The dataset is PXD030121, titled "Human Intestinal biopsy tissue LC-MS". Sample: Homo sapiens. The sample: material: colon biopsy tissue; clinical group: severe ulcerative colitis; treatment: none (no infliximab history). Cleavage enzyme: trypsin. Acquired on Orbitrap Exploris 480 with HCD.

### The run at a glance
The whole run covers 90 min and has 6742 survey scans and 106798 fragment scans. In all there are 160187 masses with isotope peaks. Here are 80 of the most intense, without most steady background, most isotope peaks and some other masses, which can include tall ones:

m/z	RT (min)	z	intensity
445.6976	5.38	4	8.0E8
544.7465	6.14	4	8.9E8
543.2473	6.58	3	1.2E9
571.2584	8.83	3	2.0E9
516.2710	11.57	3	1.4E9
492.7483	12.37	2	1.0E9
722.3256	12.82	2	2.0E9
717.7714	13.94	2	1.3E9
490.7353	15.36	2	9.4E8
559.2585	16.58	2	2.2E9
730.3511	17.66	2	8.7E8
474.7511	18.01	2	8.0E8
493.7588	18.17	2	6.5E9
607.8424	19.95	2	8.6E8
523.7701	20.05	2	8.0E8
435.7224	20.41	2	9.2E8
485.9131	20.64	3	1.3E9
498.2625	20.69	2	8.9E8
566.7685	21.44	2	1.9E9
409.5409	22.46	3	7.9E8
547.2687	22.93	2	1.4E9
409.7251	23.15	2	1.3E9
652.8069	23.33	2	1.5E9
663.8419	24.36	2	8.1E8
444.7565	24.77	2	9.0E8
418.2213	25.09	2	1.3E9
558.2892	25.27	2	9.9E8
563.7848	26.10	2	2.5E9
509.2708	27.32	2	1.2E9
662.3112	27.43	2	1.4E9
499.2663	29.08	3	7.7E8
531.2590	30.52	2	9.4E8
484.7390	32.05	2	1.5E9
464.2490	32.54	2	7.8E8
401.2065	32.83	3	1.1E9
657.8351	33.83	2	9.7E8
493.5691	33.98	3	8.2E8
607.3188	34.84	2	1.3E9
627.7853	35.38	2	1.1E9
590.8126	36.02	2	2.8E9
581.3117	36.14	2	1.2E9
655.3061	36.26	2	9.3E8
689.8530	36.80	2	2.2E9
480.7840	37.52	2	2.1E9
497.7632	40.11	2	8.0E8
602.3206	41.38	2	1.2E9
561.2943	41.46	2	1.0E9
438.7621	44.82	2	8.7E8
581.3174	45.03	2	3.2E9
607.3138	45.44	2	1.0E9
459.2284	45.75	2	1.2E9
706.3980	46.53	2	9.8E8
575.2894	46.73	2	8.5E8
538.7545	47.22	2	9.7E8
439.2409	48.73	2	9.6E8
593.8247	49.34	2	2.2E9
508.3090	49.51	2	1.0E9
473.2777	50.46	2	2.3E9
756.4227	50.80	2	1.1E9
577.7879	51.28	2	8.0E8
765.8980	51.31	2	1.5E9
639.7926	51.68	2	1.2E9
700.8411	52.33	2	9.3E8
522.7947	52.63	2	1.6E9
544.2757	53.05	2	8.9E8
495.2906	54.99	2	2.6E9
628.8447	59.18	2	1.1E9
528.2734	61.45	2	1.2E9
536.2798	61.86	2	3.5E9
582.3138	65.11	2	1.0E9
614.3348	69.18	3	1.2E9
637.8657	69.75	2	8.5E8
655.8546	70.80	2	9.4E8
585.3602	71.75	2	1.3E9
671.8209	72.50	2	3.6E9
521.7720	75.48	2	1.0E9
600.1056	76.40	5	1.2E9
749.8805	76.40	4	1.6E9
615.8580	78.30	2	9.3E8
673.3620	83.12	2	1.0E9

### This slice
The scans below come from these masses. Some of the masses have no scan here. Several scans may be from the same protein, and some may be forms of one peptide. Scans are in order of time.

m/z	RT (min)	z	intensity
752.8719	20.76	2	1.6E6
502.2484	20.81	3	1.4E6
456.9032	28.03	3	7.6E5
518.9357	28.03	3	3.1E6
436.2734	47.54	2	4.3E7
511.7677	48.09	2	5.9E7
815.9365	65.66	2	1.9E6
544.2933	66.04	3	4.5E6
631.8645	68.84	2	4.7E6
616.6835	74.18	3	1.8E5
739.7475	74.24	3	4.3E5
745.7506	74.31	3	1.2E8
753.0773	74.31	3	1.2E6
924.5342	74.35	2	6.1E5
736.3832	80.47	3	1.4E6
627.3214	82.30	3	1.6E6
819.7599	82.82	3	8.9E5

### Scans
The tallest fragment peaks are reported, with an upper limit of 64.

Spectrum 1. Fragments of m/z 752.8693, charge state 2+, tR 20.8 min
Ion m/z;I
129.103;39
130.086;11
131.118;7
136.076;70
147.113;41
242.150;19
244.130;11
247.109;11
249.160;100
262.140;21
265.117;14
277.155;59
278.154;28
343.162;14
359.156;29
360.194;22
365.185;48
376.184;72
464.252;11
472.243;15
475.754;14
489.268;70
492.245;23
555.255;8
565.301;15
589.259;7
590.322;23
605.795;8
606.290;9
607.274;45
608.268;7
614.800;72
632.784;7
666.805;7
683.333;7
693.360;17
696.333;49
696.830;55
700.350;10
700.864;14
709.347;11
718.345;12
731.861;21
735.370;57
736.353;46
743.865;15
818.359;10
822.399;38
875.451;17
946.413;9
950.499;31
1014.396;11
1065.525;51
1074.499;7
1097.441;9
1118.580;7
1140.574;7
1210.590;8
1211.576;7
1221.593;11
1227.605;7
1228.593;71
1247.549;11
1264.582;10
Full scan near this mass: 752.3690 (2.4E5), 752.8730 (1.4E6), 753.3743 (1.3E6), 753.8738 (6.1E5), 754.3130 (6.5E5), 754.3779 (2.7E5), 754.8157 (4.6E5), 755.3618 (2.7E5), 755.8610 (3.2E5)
Peptide: LYYDKEQTVSMK
Match confidence: 99%
Fragment assignments: 129.103 = y1-H2O, 130.086 = y1-NH3, 136.076 = immonium Y, 147.113 = y1, 244.130 = internal-DK, 249.160 = a2, 277.155 = b2, 278.154 = y2, 359.156 = internal-EQT, 365.185 = y3, 464.252 = y4, 475.754 = y8^2, 555.255 = b4, 565.301 = y5, 605.795 = b10-NH3^2, 606.290 = y10-NH3^2, 614.800 = y10^2, 683.333 = b5, 693.360 = y6, 696.333 = y11^2, 696.830 = y11^2 13C, 743.865 = precursor-H2O^2, 822.399 = y7, 950.499 = y8, 1065.525 = y9, 1140.574 = b9, 1210.590 = y10-H2O, 1211.576 = y10-NH3, 1227.605 = b10, 1228.593 = y10

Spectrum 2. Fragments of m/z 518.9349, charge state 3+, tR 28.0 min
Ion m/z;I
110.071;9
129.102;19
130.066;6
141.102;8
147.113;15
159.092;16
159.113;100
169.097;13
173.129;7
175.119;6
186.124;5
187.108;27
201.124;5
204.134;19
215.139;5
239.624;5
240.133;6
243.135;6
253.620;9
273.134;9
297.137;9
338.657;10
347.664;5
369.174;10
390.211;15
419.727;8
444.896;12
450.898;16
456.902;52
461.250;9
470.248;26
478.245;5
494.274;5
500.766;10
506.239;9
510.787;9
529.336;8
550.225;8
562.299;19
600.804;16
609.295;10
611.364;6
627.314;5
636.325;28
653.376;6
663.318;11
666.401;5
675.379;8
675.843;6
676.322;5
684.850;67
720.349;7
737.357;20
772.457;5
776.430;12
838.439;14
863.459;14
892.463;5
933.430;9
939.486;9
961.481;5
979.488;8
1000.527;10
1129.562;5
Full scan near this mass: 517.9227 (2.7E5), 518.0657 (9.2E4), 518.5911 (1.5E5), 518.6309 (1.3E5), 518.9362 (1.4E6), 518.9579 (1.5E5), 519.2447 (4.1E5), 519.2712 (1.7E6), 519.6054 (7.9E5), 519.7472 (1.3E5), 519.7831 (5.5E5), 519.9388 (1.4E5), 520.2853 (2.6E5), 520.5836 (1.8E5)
Peptide: SVPAAEHSTITAWGK
Match confidence: 99%
Fragment assignments: 110.071 = immonium H, 129.102 = y1-H2O, 147.113 = y1, 159.092 = immonium W, 159.113 = a2, 169.097 = b2-H2O, 186.124 = y2-H2O, 187.108 = b2, 204.134 = y2, 215.139 = internal-TI, 240.133 = internal-PAA, 390.211 = y3, 456.902 = y13^3, 461.250 = y4, 500.766 = y9^2, 506.239 = internal-PAAEH, 562.299 = y5, 600.804 = y11^2, 627.314 = y12-H2O^2, 636.325 = y12^2, 675.379 = y6, 675.843 = y13-H2O^2, 684.850 = y13^2, 776.430 = y7, 863.459 = y8, 1000.527 = y9, 1129.562 = y10

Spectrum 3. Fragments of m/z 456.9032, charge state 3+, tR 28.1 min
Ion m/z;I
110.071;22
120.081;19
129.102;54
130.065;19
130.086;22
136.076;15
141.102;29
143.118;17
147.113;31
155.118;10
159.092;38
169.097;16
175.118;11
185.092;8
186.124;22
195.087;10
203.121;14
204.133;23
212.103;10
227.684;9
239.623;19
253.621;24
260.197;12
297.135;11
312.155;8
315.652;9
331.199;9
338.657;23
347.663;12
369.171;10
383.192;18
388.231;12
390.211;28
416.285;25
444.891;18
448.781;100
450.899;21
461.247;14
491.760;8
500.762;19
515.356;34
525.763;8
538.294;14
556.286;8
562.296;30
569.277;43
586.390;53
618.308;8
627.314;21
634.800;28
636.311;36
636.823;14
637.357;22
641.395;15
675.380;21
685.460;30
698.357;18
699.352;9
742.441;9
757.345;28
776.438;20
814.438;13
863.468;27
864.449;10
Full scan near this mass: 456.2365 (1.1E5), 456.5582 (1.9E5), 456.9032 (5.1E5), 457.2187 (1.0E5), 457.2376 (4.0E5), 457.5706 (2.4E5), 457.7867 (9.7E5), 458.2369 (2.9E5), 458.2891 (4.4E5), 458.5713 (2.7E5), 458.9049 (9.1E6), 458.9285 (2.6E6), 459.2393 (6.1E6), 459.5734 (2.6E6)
Against scan 2, this peptide measures about 186.10 Da lighter. The two peak together, so the shorter may have broken off the longer in the ion source. Shared peaks include that scan's y3, y4, y5, y6, y7, y8, y9^2 and y12^2.
Peptide: PAAEHSTITAWGK
Match confidence: 99%
Fragment assignments: 110.071 = immonium H, 129.102 = y1-H2O, 130.086 = y1-NH3, 141.102 = a2, 147.113 = y1, 159.092 = immonium W, 169.097 = b2, 186.124 = y2-H2O, 204.133 = y2, 253.621 = b5^2, 297.135 = b6^2, 338.657 = b7-H2O^2, 347.663 = b7^2, 369.171 = b4, 390.211 = y3, 450.899 = precursor-H2O^3, 461.247 = y4, 491.760 = y9-H2O^2, 500.762 = y9^2, 556.286 = y10-H2O^2, 562.296 = y5, 627.314 = y12-H2O^2, 636.311 = y12^2, 675.380 = y6, 776.438 = y7, 863.468 = y8

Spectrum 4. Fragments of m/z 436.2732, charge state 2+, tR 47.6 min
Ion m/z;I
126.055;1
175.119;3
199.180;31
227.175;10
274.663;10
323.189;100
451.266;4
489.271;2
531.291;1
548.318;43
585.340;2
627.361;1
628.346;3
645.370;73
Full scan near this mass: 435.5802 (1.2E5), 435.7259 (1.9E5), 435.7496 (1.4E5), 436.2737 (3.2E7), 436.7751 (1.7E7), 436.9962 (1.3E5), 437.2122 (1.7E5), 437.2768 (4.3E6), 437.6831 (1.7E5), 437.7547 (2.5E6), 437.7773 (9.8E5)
Peptide: LLPPYLR
Match confidence: 99%
Fragment assignments: 175.119 = y1, 199.180 = a2, 227.175 = b2, 274.663 = y4^2, 323.189 = y5^2, 451.266 = y3, 531.291 = y4-NH3, 548.318 = y4, 628.346 = y5-NH3, 645.370 = y5

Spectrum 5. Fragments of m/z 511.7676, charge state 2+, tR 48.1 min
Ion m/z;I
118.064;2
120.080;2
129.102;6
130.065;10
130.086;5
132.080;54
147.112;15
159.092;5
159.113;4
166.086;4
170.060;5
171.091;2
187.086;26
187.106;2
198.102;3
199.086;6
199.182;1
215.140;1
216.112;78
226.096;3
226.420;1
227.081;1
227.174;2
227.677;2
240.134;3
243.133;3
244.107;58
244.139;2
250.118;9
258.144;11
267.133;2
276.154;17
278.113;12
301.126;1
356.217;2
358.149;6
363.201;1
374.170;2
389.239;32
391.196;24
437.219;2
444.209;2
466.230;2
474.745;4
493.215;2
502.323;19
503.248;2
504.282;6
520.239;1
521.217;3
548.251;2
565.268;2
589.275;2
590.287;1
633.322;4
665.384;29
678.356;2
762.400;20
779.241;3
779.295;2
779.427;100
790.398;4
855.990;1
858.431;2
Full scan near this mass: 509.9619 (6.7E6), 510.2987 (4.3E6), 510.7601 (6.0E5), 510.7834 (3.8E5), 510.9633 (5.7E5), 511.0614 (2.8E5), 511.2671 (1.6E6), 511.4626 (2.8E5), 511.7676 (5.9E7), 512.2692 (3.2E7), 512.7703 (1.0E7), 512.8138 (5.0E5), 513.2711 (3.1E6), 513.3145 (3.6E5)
Peptide: GWNYILEK
Match confidence: 99%
Fragment assignments: 129.102 = y1-H2O, 130.086 = y1-NH3, 147.112 = y1, 159.092 = immonium W, 199.182 = internal-IL-CO, 215.140 = internal-LE-CO, 216.112 = a2, 226.096 = b2-H2O, 227.174 = internal-IL, 243.133 = internal-LE, 244.107 = b2, 250.118 = internal-NY-CO, 258.144 = y2-H2O, 276.154 = y2, 278.113 = internal-NY, 301.126 = internal-WN, 356.217 = internal-ILE, 358.149 = b3, 389.239 = y3, 391.196 = internal-NYI, 474.745 = y7-NH3^2, 493.215 = a4, 502.323 = y4, 504.282 = internal-NYIL, 521.217 = b4, 665.384 = y5, 762.400 = y6-NH3, 779.427 = y6

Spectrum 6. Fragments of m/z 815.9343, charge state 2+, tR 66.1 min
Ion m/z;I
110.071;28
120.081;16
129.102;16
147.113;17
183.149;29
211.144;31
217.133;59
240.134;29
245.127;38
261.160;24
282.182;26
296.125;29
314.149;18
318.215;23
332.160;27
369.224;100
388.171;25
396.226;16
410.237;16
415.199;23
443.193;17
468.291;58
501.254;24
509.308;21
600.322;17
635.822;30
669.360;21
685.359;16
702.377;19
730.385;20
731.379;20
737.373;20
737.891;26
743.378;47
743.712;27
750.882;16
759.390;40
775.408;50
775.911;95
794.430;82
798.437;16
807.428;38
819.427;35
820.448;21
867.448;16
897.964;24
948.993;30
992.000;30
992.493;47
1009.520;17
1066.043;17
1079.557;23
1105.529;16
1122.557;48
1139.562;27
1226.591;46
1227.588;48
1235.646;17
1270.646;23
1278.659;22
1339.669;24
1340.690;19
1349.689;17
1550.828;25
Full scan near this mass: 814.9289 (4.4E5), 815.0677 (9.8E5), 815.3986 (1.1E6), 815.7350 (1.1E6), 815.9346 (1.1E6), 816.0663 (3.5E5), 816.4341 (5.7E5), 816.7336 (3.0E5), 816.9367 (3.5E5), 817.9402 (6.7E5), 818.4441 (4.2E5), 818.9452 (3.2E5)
Peptide: LPAAGVGDMVMATVK(+43.01)K
Match confidence: 90%
Fragment assignments: 129.102 = y1-H2O, 147.113 = y1, 183.149 = a2, 211.144 = b2, 282.182 = b3, 318.215 = y2, 410.237 = b5, 509.308 = b6, 750.882 = y15-NH3^2, 759.390 = y15^2, 807.428 = precursor-NH3^2, 1105.529 = y10-NH3, 1122.557 = y10, 1278.659 = y12, 1349.689 = y13

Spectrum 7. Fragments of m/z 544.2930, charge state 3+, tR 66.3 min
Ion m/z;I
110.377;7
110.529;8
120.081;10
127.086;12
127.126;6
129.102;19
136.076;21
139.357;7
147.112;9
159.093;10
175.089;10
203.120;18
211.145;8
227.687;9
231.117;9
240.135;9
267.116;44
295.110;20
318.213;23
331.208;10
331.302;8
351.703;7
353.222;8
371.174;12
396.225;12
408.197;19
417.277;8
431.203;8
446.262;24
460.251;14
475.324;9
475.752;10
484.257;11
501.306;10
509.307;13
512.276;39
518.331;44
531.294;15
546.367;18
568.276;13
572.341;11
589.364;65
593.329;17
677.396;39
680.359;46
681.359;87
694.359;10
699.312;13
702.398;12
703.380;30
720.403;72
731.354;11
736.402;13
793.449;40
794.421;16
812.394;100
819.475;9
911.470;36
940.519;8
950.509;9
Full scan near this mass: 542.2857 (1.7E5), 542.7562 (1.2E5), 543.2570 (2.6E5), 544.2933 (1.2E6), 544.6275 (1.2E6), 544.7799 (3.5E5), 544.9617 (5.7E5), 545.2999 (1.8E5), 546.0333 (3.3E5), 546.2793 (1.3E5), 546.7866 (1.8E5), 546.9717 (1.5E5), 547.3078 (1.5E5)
The same neutral mass as scan 6, at another charge and at about the same time. The peaks in common include scan 6's b2, b6, y1 and y2.
Peptide: LPAAGVGDMVMATVK(+43.01)K
Match confidence: 90%
Fragment assignments: 129.102 = y1-H2O, 147.112 = y1, 203.120 = internal-MV-CO, 211.145 = b2, 231.117 = internal-MV, 240.135 = internal-PAA, 318.213 = y2, 351.703 = y6-H2O^2, 353.222 = b4, 396.225 = internal-PAAGV, 417.277 = y3, 501.306 = y4-NH3, 509.307 = b6, 518.331 = y4, 572.341 = y5-NH3, 589.364 = y5, 681.359 = b8, 702.398 = y6-H2O, 703.380 = y6-NH3, 720.403 = y6, 812.394 = b9, 819.475 = y7, 911.470 = b10, 950.509 = y8

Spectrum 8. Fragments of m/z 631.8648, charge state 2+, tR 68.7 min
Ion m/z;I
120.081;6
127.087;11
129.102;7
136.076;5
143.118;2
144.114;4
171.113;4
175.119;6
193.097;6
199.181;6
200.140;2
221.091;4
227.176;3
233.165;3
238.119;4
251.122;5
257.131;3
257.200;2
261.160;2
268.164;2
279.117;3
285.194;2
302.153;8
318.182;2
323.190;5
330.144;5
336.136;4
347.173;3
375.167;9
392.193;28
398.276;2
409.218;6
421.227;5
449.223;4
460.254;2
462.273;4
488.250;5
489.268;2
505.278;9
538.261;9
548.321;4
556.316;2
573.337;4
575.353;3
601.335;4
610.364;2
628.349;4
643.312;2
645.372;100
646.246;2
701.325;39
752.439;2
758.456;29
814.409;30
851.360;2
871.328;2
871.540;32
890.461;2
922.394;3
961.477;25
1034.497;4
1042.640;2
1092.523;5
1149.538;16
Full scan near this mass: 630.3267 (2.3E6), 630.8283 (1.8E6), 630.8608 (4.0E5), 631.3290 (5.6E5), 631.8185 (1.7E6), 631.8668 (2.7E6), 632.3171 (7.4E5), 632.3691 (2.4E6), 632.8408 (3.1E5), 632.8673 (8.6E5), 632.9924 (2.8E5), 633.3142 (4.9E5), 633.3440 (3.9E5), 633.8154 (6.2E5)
Compared with scan 4, this peptide measures about 391.18 Da heavier. Recurring here: that scan's y1, y4, y5 and y5^2.
Peptide: GYK(+43.01)LLPPYLR
Match confidence: 90%
Fragment assignments: 136.076 = immonium Y, 175.119 = y1, 193.097 = a2, 199.181 = internal-LL-CO, 221.091 = b2, 227.176 = internal-LL, 257.200 = internal-K(+43.01)L-CO, 285.194 = internal-K(+43.01)L, 323.190 = y5^2, 375.167 = b3-NH3, 392.193 = b3, 398.276 = internal-K(+43.01)LL, 488.250 = b4-NH3, 505.278 = b4, 548.321 = y4, 601.335 = b5-NH3, 628.349 = y5-NH3, 645.372 = y5, 758.456 = y6, 871.540 = y7, 1042.640 = y8

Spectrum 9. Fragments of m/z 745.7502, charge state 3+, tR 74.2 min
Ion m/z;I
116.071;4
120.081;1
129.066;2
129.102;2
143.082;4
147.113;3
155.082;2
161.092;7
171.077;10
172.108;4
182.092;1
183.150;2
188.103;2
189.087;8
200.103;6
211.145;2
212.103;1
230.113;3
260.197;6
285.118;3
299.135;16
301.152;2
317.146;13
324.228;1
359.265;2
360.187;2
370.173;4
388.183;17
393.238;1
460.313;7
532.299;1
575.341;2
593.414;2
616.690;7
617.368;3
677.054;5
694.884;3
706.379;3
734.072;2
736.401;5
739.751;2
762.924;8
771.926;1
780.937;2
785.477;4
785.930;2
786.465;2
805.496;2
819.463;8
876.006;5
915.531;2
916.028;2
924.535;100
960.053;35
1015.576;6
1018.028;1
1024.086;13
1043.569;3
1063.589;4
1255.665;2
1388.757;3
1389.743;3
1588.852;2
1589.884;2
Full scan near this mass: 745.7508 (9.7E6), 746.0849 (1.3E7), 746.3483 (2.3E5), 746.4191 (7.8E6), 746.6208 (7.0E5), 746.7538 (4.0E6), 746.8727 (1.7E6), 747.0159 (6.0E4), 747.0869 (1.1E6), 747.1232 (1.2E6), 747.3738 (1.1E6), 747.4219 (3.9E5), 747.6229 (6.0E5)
Peptide: STQAPLIIRPDSGNPLDTVLK
Match confidence: 99%
Fragment assignments: 129.102 = y1-H2O, 147.113 = y1, 161.092 = a2, 171.077 = b2-H2O, 172.108 = internal-QA-CO, 183.150 = internal-PL-CO, 189.087 = b2, 200.103 = internal-QA, 211.145 = internal-PL, 212.103 = internal-NP, 230.113 = internal-TQ, 260.197 = y2, 299.135 = b3-H2O, 301.152 = internal-TQA, 317.146 = b3, 324.228 = internal-PLI, 359.265 = y3, 360.187 = a4, 370.173 = b4-H2O, 388.183 = b4, 393.238 = y7^2, 460.313 = y4, 575.341 = y5, 593.414 = internal-PLIIR, 706.379 = y13^2, 739.751 = precursor-H2O^3, 762.924 = y14^2, 785.477 = y7, 819.463 = y15^2, 876.006 = y16^2, 915.531 = y17-H2O^2, 916.028 = y17-NH3^2, 924.535 = y17^2, 960.053 = y18^2, 1015.576 = y19-NH3^2, 1024.086 = y19^2, 1043.569 = y10, 1255.665 = y12

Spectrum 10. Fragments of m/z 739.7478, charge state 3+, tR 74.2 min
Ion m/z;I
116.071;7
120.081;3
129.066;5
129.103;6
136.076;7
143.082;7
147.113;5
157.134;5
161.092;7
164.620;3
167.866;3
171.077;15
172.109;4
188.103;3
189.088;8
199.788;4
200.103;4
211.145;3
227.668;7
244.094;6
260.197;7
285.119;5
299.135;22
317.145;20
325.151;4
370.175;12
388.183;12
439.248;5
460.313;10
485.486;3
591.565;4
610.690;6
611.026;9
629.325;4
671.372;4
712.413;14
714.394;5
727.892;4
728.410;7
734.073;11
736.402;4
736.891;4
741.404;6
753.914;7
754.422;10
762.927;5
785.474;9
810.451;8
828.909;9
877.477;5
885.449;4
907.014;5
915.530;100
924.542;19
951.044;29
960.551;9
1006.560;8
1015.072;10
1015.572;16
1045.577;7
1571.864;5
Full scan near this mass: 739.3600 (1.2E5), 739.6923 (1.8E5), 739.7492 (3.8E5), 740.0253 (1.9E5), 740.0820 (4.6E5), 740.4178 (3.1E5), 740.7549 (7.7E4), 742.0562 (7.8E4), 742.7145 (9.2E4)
Peptide: STQAPLIIRPD(-18.01)SGNPLDTVLK
Match confidence: 20%
Close rivals: STQAPLIIRPDS(-18.01)GNPLDTVLK (15%)
Fragment assignments for the first candidate: 129.103 = y1-H2O, 147.113 = y1, 161.092 = a2, 171.077 = b2-H2O, 172.109 = internal-QA-CO, 189.088 = b2, 200.103 = internal-QA, 211.145 = internal-PL, 260.197 = y2, 299.135 = b3-H2O, 317.145 = b3, 370.175 = b4-H2O, 388.183 = b4, 460.313 = y4, 734.073 = precursor-NH3^3, 753.914 = y14^2, 754.422 = y14^2 13C, 785.474 = y7, 810.451 = y15^2, 907.014 = y17-NH3^2, 915.530 = y17^2, 951.044 = y18^2, 1006.560 = y19-NH3^2, 1015.072 = y19^2, 1015.572 = y19^2 13C

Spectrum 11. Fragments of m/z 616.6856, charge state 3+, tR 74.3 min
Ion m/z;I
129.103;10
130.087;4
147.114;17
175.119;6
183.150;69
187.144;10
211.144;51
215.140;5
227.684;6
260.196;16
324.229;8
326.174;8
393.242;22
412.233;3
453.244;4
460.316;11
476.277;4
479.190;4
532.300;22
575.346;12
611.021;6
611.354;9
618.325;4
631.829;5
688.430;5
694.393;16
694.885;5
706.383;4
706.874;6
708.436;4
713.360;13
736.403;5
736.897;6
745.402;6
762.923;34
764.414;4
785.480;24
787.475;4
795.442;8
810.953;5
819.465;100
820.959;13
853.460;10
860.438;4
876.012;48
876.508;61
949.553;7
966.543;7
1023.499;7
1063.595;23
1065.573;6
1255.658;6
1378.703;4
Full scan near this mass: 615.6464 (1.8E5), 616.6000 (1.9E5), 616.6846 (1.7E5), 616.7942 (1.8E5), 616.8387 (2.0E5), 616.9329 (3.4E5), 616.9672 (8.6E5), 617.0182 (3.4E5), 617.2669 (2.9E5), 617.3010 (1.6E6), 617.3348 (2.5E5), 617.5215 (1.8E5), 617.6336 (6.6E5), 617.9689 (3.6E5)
Relative to scan 9, this peptide measures about 387.19 Da lighter. The peaks in common include that scan's y5, y7, y7^2, y12, y13^2, y14^2, y15^2 and y16^2.
Peptide: PLIIRPDSGNPLDTVLK
Match confidence: 90%
Fragment assignments: 129.103 = y1-H2O, 130.087 = y1-NH3, 147.114 = y1, 183.150 = a2, 211.144 = b2, 260.196 = y2, 324.229 = b3, 326.174 = internal-PLD, 393.242 = y7^2, 460.316 = y4, 532.300 = b10^2, 575.346 = y5, 611.021 = precursor-NH3^3, 611.354 = precursor-NH3^3 13C, 688.430 = y6, 694.885 = b13^2, 706.383 = y13^2, 736.403 = b14-H2O^2, 736.897 = b14-NH3^2, 745.402 = b14^2, 762.923 = y14^2, 785.480 = y7, 787.475 = b7-H2O, 810.953 = y15-NH3^2, 819.465 = y15^2, 876.012 = y16^2, 876.508 = y16^2 13C, 949.553 = b9, 1063.595 = b10, 1255.658 = y12

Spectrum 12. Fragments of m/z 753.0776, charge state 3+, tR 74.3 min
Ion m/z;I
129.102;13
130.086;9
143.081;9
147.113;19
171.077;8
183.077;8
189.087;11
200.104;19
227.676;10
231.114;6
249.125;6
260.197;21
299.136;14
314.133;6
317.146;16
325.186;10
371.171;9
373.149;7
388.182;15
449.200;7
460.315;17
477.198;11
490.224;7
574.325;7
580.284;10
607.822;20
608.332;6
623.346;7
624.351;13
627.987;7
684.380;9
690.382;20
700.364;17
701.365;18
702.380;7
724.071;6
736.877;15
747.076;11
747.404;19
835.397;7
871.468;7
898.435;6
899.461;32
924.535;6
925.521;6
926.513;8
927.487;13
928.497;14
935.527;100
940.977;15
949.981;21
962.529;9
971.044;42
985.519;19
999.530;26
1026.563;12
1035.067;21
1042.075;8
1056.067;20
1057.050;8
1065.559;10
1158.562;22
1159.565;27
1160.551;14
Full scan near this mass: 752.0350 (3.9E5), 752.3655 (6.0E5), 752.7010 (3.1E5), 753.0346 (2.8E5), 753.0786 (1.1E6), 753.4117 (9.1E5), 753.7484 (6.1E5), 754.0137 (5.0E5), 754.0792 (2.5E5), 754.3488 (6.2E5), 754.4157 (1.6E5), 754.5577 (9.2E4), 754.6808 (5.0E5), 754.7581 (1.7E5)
Peptide: STQAPLIIRPDSGNPLDTVLK, carrying a sodium ion in place of a proton (+21.982 Da) at an undetermined site
Match confidence: 40%
Fragment assignments: 129.102 = y1-H2O, 130.086 = y1-NH3, 147.113 = y1, 171.077 = b2-H2O, 189.087 = b2, 200.104 = internal-QA, 260.197 = y2, 299.136 = b3-H2O, 317.146 = b3, 325.186 = internal-NPL, 388.182 = b4, 460.315 = y4, 607.822 = b11^2, 690.382 = y19^3, 724.071 = y20^3, 736.877 = b14^2, 747.076 = precursor-H2O^3, 747.404 = precursor-NH3^3, 899.461 = b17^2, 926.513 = y17-H2O^2, 935.527 = y17^2, 940.977 = b18-H2O^2, 949.981 = b18^2, 962.529 = y18-NH3^2, 971.044 = y18^2, 999.530 = b19^2, 1026.563 = y10-NH3, 1035.067 = y19^2, 1056.067 = b20^2

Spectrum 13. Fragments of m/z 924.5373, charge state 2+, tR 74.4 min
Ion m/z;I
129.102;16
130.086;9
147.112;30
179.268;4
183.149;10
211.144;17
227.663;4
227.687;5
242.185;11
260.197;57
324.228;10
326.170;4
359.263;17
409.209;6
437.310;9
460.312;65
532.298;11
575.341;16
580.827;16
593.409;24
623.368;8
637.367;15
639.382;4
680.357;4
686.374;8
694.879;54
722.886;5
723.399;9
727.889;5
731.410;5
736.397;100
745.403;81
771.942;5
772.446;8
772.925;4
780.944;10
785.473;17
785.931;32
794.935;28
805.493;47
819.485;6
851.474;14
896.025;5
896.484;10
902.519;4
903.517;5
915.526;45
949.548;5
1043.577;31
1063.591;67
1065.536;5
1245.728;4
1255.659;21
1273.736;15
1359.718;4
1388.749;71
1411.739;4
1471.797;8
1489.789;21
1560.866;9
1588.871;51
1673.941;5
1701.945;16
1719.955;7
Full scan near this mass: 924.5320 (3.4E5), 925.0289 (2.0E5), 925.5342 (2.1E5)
Same neutral mass as scan 11, in a different charge state and at about the same time. Shared peaks include scan 11's b13^2, b14^2, y1, y2, y4, y5, y7 and y12.
Peptide: PLIIRPDSGNPLDTVLK
Match confidence: 99%
Fragment assignments: 129.102 = y1-H2O, 130.086 = y1-NH3, 147.112 = y1, 183.149 = a2, 211.144 = b2, 242.185 = y2-H2O, 260.197 = y2, 324.228 = b3, 326.170 = internal-PLD, 359.263 = y3, 437.310 = b4, 460.312 = y4, 532.298 = b10^2, 575.341 = y5, 580.827 = b11^2, 593.409 = b5, 637.367 = b12^2, 686.374 = b13-NH3^2, 694.879 = b13^2, 736.397 = b14-H2O^2, 745.403 = b14^2, 785.473 = y7, 785.931 = b15-H2O^2, 794.935 = b15^2, 805.493 = b7, 851.474 = b16^2, 915.526 = precursor-H2O^2, 949.548 = b9, 1043.577 = y10, 1063.591 = b10, 1245.728 = a12, 1255.659 = y12, 1273.736 = b12, 1388.749 = b13, 1411.739 = y13, 1471.797 = b14-H2O, 1489.789 = b14, 1560.866 = a15, 1588.871 = b15, 1701.945 = b16

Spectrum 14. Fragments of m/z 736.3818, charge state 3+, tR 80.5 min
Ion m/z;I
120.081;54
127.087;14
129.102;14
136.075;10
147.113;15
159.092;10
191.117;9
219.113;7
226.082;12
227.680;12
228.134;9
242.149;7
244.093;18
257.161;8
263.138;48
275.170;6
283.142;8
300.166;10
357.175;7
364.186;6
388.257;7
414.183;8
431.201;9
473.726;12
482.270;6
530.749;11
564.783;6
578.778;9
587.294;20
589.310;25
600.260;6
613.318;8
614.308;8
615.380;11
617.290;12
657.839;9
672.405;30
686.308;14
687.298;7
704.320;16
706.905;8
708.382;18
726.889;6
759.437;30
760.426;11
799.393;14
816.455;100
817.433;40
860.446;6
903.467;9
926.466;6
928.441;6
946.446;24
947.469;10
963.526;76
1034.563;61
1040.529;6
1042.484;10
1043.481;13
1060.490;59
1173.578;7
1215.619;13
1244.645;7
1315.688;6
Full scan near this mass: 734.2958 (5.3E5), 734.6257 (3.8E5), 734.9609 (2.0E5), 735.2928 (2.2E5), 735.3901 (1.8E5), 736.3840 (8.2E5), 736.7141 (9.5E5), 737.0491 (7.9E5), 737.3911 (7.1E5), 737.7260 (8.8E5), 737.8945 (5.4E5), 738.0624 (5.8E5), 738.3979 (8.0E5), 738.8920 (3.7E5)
Peptide: (+43.01)-QKMWSIENIAFGSGGGLLQK
Match confidence: 55%
Close rivals: QK(+43.01)MWSIENIAFGSGGGLLQK (35%)
Fragment assignments for the first candidate: 120.081 = immonium F, 129.102 = y1-H2O, 147.113 = y1, 159.092 = immonium W, 191.117 = internal-AF-CO, 219.113 = internal-AF, 226.082 = internal-EN-H2O, 228.134 = internal-NI, 242.149 = internal-LQ, 244.093 = internal-EN, 257.161 = y2-H2O, 275.170 = y2, 283.142 = b2-NH3, 300.166 = b2, 357.175 = internal-IEN, 388.257 = y3, 414.183 = b3-NH3, 431.201 = b3, 473.726 = b7^2, 482.270 = y10^2, 530.749 = b8^2, 578.778 = b9-NH3^2, 587.294 = b9^2, 600.260 = b4-NH3, 615.380 = y6, 617.290 = b4, 672.405 = y7, 686.308 = b5-H2O, 687.298 = b5-NH3, 704.320 = b5, 759.437 = y8, 799.393 = b6-H2O, 816.455 = y9, 928.441 = b7-H2O, 946.446 = b7, 963.526 = y10, 1034.563 = y11, 1042.484 = b8-H2O, 1043.481 = b8-H2O 13C, 1060.490 = b8, 1173.578 = b9

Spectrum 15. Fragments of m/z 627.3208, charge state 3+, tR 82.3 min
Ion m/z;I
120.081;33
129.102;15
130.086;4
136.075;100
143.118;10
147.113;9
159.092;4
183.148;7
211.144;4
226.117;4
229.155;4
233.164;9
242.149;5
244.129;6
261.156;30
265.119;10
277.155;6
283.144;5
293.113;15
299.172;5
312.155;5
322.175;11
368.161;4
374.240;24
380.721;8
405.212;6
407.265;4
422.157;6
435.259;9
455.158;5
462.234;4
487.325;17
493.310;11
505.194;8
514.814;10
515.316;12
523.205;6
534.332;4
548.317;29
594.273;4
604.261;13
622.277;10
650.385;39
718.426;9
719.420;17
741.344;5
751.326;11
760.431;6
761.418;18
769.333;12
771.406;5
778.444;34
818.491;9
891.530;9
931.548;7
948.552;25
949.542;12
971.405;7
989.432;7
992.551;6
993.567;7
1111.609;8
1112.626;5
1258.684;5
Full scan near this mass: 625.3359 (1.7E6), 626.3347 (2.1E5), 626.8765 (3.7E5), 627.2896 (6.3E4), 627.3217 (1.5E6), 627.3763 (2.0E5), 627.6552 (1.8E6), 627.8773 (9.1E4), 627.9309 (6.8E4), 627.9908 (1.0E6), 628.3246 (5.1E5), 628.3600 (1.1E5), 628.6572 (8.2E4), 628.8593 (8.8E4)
Peptide: YEETVFYGLQYILNK
Match confidence: 99%
Fragment assignments: 120.081 = immonium F, 129.102 = y1-H2O, 130.086 = y1-NH3, 136.075 = immonium Y, 147.113 = y1, 242.149 = internal-LQ, 244.129 = y2-NH3, 261.156 = y2, 265.119 = a2, 277.155 = internal-YI, 293.113 = b2, 299.172 = internal-GLQ, 368.161 = internal-FYG, 374.240 = y3, 405.212 = internal-LQY, 422.157 = b3, 462.234 = internal-YGLQ, 487.325 = y4, 505.194 = b4-H2O, 523.205 = b4, 594.273 = a5, 604.261 = b5-H2O, 622.277 = b5, 650.385 = y5, 741.344 = a6, 751.326 = b6-H2O, 761.418 = y6-NH3, 769.333 = b6, 778.444 = y6, 891.530 = y7, 948.552 = y8, 971.405 = b8-H2O, 989.432 = b8, 1111.609 = y9, 1258.684 = y10

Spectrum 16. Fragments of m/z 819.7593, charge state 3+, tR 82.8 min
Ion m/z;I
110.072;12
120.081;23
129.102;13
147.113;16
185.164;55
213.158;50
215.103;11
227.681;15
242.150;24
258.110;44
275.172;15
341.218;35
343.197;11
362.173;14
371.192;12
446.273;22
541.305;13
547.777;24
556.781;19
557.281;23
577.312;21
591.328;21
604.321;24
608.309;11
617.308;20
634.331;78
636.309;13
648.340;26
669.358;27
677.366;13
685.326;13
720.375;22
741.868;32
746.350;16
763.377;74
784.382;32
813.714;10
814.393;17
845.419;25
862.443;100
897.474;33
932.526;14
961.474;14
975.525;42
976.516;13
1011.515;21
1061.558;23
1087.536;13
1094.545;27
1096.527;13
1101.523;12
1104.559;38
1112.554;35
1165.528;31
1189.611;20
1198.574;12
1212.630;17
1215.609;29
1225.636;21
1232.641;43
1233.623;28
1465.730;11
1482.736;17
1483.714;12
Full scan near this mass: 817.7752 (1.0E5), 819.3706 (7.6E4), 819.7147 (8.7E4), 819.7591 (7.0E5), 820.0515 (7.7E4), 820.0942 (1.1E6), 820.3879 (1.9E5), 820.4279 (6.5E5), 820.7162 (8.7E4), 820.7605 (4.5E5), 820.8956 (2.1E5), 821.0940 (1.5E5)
Peptide: VIQGDGVDINTLQEIVEGMK(+43.01)QK
Match confidence: 90%
Fragment assignments: 129.102 = y1-H2O, 147.113 = y1, 185.164 = a2, 213.158 = b2, 215.103 = internal-VD, 242.150 = internal-IQ, 258.110 = internal-QE, 275.172 = y2, 341.218 = b3, 343.197 = internal-TLQ, 371.192 = internal-LQE, 446.273 = y3, 577.312 = y4, 608.309 = y10-NH3^2, 617.308 = y5-NH3, 634.331 = y5, 669.358 = b7, 746.350 = y6-NH3, 763.377 = y6, 784.382 = b8, 845.419 = y7-NH3, 862.443 = y7, 897.474 = b9, 975.525 = y8, 1011.515 = b10, 1087.536 = y9-NH3, 1094.545 = b11-H2O, 1104.559 = y9, 1112.554 = b11, 1215.609 = y10-NH3, 1225.636 = b12, 1232.641 = y10, 1465.730 = b14-NH3, 1482.736 = b14

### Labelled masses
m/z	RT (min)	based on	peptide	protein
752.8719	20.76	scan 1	LYYDKEQTVSMK	CA4
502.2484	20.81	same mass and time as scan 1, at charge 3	LYYDKEQTVSMK	CA4
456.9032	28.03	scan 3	PAAEHSTITAWGK	NAMPT
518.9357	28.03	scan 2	SVPAAEHSTITAWGK	NAMPT
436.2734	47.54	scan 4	LLPPYLR	NAMPT
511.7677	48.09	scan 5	GWNYILEK	NAMPT
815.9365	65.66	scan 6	LPAAGVGDMVMATVK(+43.01)K	RPL23
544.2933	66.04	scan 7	LPAAGVGDMVMATVK(+43.01)K	RPL23
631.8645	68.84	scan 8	GYK(+43.01)LLPPYLR	NAMPT
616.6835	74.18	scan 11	PLIIRPDSGNPLDTVLK	NAMPT
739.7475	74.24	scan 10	STQAPLIIRPD(-18.01)SGNPLDTVLK (only a guess)	NAMPT, if the peptide is right
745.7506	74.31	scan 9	STQAPLIIRPDSGNPLDTVLK	NAMPT
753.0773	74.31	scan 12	STQAPLIIRPDSGNPLDTVLK plus a sodium ion in place of a proton (+21.982 Da), site not determined (only a guess)	NAMPT, if the peptide is right
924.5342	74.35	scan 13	PLIIRPDSGNPLDTVLK	NAMPT
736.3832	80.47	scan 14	(+43.01)-QKMWSIENIAFGSGGGLLQK (site uncertain)	NAMPT
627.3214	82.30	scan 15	YEETVFYGLQYILNK	NAMPT
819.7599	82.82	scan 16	VIQGDGVDINTLQEIVEGMK(+43.01)QK	NAMPT

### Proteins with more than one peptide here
- Scans 2, 3, 4, 5, 8, 9, 11, 13, 14, 15 and 16: 10 peptides of Nicotinamide phosphoribosyltransferase (NAMPT, P43490). These scans cover residues 54-68, 100-107, 241-255, 303-323 and 340-389 of its 491 residues. Scans 10 and 12 may belong here too.